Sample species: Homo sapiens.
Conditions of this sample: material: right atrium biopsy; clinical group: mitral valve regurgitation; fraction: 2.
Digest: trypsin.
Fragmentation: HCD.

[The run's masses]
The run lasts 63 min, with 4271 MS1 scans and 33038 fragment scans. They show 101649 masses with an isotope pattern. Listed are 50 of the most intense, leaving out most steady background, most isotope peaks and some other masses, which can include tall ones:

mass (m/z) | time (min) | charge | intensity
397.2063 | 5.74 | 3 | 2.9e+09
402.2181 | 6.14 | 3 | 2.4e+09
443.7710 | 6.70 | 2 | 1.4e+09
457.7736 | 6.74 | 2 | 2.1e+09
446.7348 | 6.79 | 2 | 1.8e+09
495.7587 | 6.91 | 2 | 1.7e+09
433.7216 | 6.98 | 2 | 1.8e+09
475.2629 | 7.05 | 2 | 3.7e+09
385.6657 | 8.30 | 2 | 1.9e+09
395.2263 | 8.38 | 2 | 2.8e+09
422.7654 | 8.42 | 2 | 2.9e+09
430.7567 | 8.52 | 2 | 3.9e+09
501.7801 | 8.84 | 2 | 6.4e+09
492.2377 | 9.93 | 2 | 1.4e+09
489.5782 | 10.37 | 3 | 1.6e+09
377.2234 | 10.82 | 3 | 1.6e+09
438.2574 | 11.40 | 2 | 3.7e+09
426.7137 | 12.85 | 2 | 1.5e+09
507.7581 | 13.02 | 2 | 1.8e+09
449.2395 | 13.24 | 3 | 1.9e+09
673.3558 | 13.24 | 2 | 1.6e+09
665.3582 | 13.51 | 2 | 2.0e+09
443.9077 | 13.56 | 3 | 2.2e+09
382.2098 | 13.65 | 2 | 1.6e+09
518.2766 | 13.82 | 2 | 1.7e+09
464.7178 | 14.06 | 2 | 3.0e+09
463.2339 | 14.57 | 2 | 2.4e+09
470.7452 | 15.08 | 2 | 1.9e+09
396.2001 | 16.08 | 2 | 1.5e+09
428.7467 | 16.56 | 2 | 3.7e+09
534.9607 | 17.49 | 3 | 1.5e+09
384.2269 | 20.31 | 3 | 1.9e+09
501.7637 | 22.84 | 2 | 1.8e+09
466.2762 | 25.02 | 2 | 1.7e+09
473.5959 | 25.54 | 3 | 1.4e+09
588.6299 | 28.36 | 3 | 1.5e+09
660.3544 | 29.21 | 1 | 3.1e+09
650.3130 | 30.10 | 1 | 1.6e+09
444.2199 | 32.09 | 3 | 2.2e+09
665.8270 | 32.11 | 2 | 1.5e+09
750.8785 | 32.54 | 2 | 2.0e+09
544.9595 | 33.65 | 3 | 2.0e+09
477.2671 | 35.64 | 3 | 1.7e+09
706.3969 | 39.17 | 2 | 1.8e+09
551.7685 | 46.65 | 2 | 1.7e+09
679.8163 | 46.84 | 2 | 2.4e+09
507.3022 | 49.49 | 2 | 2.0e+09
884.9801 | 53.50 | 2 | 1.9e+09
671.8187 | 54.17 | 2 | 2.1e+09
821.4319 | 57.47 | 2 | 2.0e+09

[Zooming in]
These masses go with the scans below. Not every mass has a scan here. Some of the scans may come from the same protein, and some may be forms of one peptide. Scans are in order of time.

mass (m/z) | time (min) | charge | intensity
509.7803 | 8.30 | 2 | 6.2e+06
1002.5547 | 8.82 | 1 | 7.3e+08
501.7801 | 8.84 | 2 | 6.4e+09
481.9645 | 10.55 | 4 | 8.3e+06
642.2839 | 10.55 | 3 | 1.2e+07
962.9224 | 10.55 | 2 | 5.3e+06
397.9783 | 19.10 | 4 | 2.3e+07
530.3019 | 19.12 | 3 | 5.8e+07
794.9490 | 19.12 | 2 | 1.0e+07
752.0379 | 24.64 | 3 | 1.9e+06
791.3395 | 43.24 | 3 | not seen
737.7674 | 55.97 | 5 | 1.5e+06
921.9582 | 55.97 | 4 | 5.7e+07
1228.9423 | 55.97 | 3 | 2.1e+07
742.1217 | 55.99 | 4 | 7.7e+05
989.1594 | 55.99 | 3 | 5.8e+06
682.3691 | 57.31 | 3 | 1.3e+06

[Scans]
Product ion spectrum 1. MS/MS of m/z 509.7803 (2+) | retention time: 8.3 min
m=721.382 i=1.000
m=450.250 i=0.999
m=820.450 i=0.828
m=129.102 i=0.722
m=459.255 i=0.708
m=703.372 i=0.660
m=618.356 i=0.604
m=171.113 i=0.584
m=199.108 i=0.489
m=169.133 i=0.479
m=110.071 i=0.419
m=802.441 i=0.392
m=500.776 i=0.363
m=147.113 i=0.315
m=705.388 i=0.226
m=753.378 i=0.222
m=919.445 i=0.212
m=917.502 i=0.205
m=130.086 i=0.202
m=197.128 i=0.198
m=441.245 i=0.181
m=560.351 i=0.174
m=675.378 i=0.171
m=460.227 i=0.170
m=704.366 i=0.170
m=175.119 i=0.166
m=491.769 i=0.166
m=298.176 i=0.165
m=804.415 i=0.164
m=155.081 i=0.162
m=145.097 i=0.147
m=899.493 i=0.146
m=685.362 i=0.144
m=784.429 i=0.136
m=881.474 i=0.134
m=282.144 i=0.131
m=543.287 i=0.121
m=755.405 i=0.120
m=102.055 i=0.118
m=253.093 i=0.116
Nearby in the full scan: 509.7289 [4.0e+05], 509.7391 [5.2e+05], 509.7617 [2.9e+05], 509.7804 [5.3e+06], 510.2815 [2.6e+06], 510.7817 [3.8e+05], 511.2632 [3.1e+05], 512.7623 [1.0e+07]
Ions assigned: no ion series assigned
ID: no confident match

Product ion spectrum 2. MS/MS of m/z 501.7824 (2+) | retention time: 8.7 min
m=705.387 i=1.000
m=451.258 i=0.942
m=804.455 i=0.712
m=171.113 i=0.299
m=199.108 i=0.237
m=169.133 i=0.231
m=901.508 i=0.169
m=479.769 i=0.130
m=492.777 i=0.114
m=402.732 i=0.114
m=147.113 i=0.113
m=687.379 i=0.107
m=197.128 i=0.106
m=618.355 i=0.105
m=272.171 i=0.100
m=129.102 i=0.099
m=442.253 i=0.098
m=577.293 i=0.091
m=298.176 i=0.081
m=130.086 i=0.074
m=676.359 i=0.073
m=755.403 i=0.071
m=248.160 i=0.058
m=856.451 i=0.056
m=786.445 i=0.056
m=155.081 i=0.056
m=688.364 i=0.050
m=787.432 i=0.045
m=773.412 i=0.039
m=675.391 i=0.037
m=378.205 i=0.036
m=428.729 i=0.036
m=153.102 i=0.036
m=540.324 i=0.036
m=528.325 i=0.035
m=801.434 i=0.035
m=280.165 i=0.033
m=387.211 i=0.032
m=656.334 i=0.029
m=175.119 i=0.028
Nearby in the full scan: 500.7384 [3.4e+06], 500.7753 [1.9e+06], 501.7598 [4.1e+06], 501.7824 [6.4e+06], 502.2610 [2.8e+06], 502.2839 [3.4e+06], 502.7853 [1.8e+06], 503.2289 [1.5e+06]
Ions assigned:
147.113 y1
248.160 y2
618.355 y5
705.387 y6
804.455 y7
402.732 y7(2+)
901.508 y8
451.258 y8(2+)
199.108 b2
298.176 b3
656.334 b6
755.403 b7
378.205 b7(2+)
856.451 b8
428.729 b8(2+)
129.102 y1-H2O
130.086 y1-NH3
687.379 y6-H2O
688.364 y6-NH3
786.445 y7-H2O
787.432 y7-NH3
442.253 y8-H2O(2+)
280.165 b3-H2O
171.113 a2
492.777 p-H2O(2+)
169.133 internal PV-CO
197.128 internal PV
ID: TPVSDRVTK
ID confidence: almost certain, 99%
Lower-ranked matches: none
Source protein: Albumin (ALB, P02768)

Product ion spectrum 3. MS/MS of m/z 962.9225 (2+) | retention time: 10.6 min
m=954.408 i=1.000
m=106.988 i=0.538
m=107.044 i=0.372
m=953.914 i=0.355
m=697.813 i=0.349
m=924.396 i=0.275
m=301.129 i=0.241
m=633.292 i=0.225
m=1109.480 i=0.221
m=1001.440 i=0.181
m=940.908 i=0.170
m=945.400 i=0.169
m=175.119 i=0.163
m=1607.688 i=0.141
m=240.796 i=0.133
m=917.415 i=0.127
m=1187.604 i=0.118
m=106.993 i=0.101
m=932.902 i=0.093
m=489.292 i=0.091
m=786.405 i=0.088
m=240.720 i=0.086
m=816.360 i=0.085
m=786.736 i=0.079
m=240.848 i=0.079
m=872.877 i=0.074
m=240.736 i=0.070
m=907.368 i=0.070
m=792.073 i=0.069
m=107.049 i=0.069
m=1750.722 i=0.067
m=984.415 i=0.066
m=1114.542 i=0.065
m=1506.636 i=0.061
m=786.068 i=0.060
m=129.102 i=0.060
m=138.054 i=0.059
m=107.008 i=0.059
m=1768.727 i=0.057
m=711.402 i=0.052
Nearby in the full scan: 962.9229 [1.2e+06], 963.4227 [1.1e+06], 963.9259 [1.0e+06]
Ions assigned:
175.119 y1
924.396 y7
1109.480 y9
633.292 y10(2+)
697.813 y11(2+)
301.129 b2
816.360 b6
1001.440 b8
1750.722 b14
907.368 y7-NH3
1506.636 y12-NH3
1607.688 y13-NH3
872.877 y14-NH3(2+)
984.415 b8-NH3
953.914 p-H2O(2+)
954.408 p-NH3(2+)
ID: YHTEERGQPC(cam)SQNYR
ID confidence: highly likely, 90%
Lower-ranked matches: none
Source protein: Inorganic pyrophosphatase 2, mitochondrial (PPA2, Q9H2U2)

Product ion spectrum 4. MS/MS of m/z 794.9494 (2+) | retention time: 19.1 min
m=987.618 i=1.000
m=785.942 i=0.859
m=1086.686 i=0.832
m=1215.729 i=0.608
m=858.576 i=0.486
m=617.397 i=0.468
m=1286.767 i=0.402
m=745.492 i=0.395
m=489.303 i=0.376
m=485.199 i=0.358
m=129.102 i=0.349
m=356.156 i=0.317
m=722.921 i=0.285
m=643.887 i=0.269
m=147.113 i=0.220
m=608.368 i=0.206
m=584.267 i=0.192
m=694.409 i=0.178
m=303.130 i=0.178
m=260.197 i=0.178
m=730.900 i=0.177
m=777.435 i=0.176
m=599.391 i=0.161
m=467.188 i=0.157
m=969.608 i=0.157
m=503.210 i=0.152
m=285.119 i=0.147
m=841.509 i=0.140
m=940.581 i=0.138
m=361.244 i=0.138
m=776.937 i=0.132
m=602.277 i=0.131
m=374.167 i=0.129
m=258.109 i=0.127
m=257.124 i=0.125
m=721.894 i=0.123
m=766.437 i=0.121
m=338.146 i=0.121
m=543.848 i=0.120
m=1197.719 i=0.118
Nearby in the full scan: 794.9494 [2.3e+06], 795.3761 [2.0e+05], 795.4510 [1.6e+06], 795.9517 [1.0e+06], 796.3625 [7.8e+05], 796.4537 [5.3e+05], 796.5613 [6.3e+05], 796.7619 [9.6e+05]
Ions assigned:
147.113 y1
260.197 y2
361.244 y3
489.303 y5
617.397 y6
745.492 y7
858.576 y8
987.618 y9
1086.686 y10
543.848 y10(2+)
1215.729 y11
608.368 y11(2+)
1286.767 y12
643.887 y12(2+)
694.409 y13(2+)
722.921 y14(2+)
766.437 y15(2+)
303.130 b4
374.167 b5
503.210 b6
602.277 b7
721.894 b15(2+)
129.102 y1-H2O
599.391 y6-H2O
969.608 y9-H2O
1197.719 y11-H2O
285.119 b4-H2O
356.156 b5-H2O
485.199 b6-H2O
584.267 b7-H2O
785.942 p-H2O(2+)
ID: GSGTAEVELKKGATLK
ID confidence: almost certain, 99%
Lower-ranked matches: none
Source protein: Pyruvate kinase PKM (PKM, P14618)

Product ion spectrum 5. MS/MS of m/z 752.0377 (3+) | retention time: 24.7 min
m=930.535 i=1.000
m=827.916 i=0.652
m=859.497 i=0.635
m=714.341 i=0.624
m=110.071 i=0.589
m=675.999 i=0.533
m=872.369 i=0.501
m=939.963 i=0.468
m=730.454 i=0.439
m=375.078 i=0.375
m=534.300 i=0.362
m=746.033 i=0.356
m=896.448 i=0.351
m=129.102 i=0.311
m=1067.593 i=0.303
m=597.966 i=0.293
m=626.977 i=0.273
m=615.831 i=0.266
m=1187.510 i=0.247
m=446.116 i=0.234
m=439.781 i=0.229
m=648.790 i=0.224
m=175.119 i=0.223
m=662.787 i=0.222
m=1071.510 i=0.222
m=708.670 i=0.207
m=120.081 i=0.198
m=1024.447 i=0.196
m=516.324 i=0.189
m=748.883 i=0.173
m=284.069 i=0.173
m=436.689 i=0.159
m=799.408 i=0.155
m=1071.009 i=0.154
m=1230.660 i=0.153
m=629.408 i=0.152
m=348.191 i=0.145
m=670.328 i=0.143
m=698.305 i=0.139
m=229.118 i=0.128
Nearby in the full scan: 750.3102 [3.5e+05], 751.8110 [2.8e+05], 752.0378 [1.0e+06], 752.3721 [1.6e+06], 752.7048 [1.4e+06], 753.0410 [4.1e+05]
Ions assigned:
175.119 y1
516.324 y4
629.408 y5
730.454 y6
859.497 y7
930.535 y8
1067.593 y9
534.300 y9(2+)
1230.660 y10
615.831 y10(2+)
748.883 y12(2+)
799.408 y13(2+)
827.916 y14(2+)
896.448 y15(2+)
939.963 y16(2+)
626.977 y16(3+)
675.999 y17(3+)
1071.009 y18(2+)
714.341 y18(3+)
229.118 b2
1024.447 b9
1187.510 b10
662.787 b11(2+)
698.305 b12(2+)
348.191 a3
746.033 p-H2O(3+)
110.071 immonium H
120.081 immonium F
1071.510 y18(2+) M+1
ID: LN(deam)FSHGTHEYHAETIKNVR
ID confidence: almost certain, 99%
Lower-ranked matches: none
Source protein: Pyruvate kinase PKM (PKM, P14618)

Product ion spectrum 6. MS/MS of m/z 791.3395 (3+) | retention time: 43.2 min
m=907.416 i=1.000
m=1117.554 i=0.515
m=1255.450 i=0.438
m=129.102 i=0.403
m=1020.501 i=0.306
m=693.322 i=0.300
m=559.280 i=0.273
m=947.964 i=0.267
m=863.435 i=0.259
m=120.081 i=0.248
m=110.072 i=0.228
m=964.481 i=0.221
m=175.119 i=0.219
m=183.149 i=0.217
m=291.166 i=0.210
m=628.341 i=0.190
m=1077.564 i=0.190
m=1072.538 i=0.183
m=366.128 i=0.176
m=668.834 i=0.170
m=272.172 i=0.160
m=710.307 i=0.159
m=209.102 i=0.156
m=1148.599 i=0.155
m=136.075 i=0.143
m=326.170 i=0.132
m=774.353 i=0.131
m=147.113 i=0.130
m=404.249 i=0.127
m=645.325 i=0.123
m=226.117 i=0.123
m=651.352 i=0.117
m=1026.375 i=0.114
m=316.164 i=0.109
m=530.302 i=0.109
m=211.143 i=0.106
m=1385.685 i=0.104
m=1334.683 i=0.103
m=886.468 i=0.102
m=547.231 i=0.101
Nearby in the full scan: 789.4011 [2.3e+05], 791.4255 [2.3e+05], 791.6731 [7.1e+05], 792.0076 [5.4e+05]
Ions assigned:
147.113 y1
291.166 y3
404.249 y4
693.322 y6
907.416 y8
1020.501 y9
1117.554 y10
559.280 y10(2+)
547.231 b5
1026.375 b9
1255.450 b11
129.102 y1-H2O
226.117 b2-H2O
183.149 internal PI-CO
211.143 internal PI
326.170 internal DPI
120.081 immonium F
ID: DKSTN(deam)C(cam)FGDNDPIDVC(cam)EIGSK
ID confidence: highly likely, 85%
Lower-ranked matches: none
Source protein: Inorganic pyrophosphatase 2, mitochondrial (PPA2, Q9H2U2)

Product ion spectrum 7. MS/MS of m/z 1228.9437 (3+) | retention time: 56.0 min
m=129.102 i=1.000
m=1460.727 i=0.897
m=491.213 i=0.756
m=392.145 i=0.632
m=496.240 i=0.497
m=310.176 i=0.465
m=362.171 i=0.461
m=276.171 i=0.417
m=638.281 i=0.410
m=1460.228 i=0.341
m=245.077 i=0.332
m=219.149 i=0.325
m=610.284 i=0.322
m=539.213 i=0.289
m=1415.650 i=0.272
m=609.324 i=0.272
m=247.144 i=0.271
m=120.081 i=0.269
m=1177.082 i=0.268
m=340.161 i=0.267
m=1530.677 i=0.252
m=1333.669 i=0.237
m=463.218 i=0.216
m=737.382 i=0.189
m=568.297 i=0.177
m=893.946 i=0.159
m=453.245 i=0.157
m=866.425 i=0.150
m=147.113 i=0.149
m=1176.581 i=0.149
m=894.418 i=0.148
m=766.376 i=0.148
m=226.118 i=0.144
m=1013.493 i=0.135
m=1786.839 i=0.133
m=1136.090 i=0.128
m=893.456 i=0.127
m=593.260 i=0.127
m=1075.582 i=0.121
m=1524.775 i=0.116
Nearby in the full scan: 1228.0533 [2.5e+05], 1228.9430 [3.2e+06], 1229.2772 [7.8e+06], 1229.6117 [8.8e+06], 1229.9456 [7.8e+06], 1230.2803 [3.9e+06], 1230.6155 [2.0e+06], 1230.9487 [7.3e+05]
Ions assigned:
147.113 y1
310.176 y2
496.240 y4
609.324 y5
737.382 y6
866.425 y7
1013.493 y8
1415.650 y11
1530.677 y12
1786.839 y14
1176.581 y19(2+)
1460.228 y24(2+)
247.144 b2
362.171 b3
491.213 b4
638.281 b5
766.376 b6
1075.582 b9
1333.669 b11
893.456 b15(2+)
129.102 y1-H2O
219.149 a2
463.218 a4
610.284 a5
226.118 internal PQ
245.077 internal DE
276.171 internal FK
340.161 internal PQN
392.145 internal FDE
453.245 internal PQNL
539.213 internal FDEF
568.297 internal PLVEE
120.081 immonium F
1177.082 y19(2+) M+1
1460.727 y24(2+) M+1
ID: VFDEFKPLVEEPQNLIKQN(deam)C(cam)ELFEQLGEYK
ID confidence: highly likely, 95%
Lower-ranked matches: none
Source protein: Albumin (ALB, P02768)

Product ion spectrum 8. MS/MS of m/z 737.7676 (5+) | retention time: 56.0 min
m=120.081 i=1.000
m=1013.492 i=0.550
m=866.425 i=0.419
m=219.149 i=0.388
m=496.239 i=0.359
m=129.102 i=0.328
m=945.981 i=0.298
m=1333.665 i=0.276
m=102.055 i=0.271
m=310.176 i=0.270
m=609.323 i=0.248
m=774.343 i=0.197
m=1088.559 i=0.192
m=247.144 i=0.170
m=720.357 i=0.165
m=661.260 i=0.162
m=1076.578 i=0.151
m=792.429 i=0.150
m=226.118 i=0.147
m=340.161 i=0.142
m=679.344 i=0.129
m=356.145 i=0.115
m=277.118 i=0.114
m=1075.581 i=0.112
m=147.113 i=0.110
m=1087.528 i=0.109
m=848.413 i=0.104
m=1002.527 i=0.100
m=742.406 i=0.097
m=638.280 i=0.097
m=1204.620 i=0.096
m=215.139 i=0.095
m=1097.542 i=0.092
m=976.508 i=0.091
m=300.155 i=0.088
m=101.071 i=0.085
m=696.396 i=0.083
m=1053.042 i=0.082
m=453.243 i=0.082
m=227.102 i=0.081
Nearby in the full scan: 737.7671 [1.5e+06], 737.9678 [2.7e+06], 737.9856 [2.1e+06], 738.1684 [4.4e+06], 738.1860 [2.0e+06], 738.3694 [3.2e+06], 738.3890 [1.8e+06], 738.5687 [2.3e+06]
Ions assigned:
147.113 y1
310.176 y2
496.239 y4
609.323 y5
866.425 y7
1013.492 y8
247.144 b2
638.280 b5
976.508 b8
1075.581 b9
1204.620 b10
1333.665 b11
129.102 y1-H2O
720.357 y6-NH3
848.413 y7-H2O
219.149 a2
226.118 internal PQ
227.102 internal EP
277.118 internal EF
300.155 internal LGE
356.145 internal EEP
101.071 immonium Q
102.055 immonium E
120.081 immonium F
ID: VFDEFKPLVEEPQN(deam)LIKQNC(cam)ELFEQLGEYK
ID confidence: less likely, 25%
Lower-ranked matches: VFDEFKPLVEEPQNLIKQN(deam)C(cam)ELFEQLGEYK (less likely, 25%); VFDEFKPLVEEPQNLIKQ(deam)NC(cam)ELFEQLGEYK (less likely, 15%); VFDEFKPLVEEPQ(deam)NLIKQNC(cam)ELFEQLGEYK (less likely, 15%)
Source protein: Albumin (ALB, P02768)

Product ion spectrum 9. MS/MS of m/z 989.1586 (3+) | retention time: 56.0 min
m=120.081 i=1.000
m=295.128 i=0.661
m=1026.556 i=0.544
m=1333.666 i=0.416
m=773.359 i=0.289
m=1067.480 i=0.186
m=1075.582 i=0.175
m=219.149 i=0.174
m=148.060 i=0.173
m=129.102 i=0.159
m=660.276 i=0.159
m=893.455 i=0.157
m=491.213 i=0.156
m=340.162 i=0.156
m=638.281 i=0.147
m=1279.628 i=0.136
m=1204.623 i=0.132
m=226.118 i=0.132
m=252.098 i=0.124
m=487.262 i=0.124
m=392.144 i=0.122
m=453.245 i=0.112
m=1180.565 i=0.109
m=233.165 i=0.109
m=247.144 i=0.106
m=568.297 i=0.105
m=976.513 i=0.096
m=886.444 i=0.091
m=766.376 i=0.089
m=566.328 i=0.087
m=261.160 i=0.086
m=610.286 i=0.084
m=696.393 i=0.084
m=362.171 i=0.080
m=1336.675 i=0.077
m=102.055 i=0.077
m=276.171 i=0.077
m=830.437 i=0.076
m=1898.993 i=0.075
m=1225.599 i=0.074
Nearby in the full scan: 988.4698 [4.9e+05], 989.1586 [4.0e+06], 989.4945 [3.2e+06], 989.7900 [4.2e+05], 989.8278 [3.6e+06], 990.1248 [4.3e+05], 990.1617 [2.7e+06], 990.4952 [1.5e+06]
Relative to scan 7, the neutral mass is about 719.36 Da lighter. The two peak together, so the shorter may have broken off the longer in the ion source. The peaks in common include scan 7's b2, b3, b4, b5, b6, b9, b11 and b15(2+). Shifted by that mass: scan 7's y14 to 1067.480 (y8 here).
Ions assigned:
148.060 y1
295.128 y2
1067.480 y8
1180.565 y9
247.144 b2
362.171 b3
491.213 b4
638.281 b5
766.376 b6
976.513 b8
1075.582 b9
1204.623 b10
1333.666 b11
893.455 b15(2+)
1898.993 b16
1279.628 b21(2+)
219.149 a2
610.286 a5
226.118 internal PQ
233.165 internal LF-CO
261.160 internal LF
276.171 internal FK
340.162 internal PQN
392.144 internal FDE
453.245 internal PQNL
566.328 internal PQNLI
568.297 internal PLVEE
102.055 immonium E
120.081 immonium F
ID: VFDEFKPLVEEPQNLIKQNC(cam)ELFE
ID confidence: almost certain, 99%
Lower-ranked matches: none
Source protein: Albumin (ALB, P02768)

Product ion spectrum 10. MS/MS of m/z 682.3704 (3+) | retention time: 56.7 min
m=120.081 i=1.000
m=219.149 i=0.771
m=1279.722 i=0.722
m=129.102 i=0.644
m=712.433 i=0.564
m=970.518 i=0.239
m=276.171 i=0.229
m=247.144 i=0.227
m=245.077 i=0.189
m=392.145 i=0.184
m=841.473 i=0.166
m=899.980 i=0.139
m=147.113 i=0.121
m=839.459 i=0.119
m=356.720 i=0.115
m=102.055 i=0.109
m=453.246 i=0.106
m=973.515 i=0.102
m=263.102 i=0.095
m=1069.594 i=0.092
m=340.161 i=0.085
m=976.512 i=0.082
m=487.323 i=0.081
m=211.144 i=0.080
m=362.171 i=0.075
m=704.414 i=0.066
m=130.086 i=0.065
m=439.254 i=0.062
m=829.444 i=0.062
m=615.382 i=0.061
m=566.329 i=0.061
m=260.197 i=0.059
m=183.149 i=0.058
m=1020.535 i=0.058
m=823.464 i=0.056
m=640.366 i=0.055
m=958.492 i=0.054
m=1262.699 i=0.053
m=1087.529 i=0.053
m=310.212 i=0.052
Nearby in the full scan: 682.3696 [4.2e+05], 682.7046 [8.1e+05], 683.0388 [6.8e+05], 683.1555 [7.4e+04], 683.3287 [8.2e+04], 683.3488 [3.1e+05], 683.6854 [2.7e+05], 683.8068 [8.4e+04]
Relative to scan 9, this peptide measures about 920.36 Da lighter. The peaks in common include that scan's b2, b3 and b8. Shifted by that mass: scan 9's y8 to 147.113 (y1 here), y9 to 260.197 (y2 here).
Ions assigned:
147.113 y1
260.197 y2
487.323 y4
615.382 y5
712.433 y6
356.720 y6(2+)
841.473 y7
970.518 y8
1069.594 y9
1279.722 y11
640.366 y11(2+)
704.414 y12(2+)
899.980 y15(2+)
973.515 y16(2+)
247.144 b2
362.171 b3
976.512 b8
129.102 y1-H2O
130.086 y1-NH3
823.464 y7-H2O
1262.699 y11-NH3
219.149 a2
183.149 internal PL-CO
211.144 internal PL
245.077 internal DE
263.102 internal FD
276.171 internal FK
310.212 internal PLV
340.161 internal PQN
392.145 internal FDE
439.254 internal PLVE
453.246 internal PQNL
566.329 internal PQNLI
102.055 immonium E
120.081 immonium F
ID: VFDEFKPLVEEPQNLIK
ID confidence: almost certain, 99%
Lower-ranked matches: none
Source protein: Albumin (ALB, P02768)

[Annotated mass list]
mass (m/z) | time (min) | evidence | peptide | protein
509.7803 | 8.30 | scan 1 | no label | -
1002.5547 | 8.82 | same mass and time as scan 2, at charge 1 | TPVSDRVTK | ALB
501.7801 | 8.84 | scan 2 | TPVSDRVTK | ALB
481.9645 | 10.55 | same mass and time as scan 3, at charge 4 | YHTEERGQPC(cam)SQNYR | PPA2
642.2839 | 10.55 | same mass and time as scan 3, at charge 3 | YHTEERGQPC(cam)SQNYR | PPA2
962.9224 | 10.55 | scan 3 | YHTEERGQPC(cam)SQNYR | PPA2
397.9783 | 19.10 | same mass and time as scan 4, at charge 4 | GSGTAEVELKKGATLK | PKM
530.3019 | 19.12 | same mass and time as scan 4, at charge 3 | GSGTAEVELKKGATLK | PKM
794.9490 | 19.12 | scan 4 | GSGTAEVELKKGATLK | PKM
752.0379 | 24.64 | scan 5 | LN(deam)FSHGTHEYHAETIKNVR | PKM
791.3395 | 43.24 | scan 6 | DKSTN(deam)C(cam)FGDNDPIDVC(cam)EIGSK | PPA2
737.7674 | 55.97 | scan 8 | VFDEFKPLVEEPQN(deam)LIKQNC(cam)ELFEQLGEYK (site uncertain) | ALB
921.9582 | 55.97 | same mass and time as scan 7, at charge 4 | VFDEFKPLVEEPQNLIKQN(deam)C(cam)ELFEQLGEYK | ALB
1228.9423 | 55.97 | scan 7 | VFDEFKPLVEEPQNLIKQN(deam)C(cam)ELFEQLGEYK | ALB
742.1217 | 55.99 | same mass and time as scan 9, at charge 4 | VFDEFKPLVEEPQNLIKQNC(cam)ELFE | ALB
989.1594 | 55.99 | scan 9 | VFDEFKPLVEEPQNLIKQNC(cam)ELFE | ALB
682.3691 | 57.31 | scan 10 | VFDEFKPLVEEPQNLIK | ALB

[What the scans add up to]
- Scans 2, 7, 8, 9 and 10: 4 peptides of Albumin (ALB, P02768). These scans cover residues 397-426 and 491-499 of its 609 residues.
- Scans 3 and 6: 2 peptides of Inorganic pyrophosphatase 2, mitochondrial (PPA2, Q9H2U2). These scans cover residues 35-49 and 156-176 of its 334 residues.
- Scans 4 and 5: 2 peptides of Pyruvate kinase PKM (PKM, P14618). These scans cover residues 74-92 and 126-141 of its 531 residues.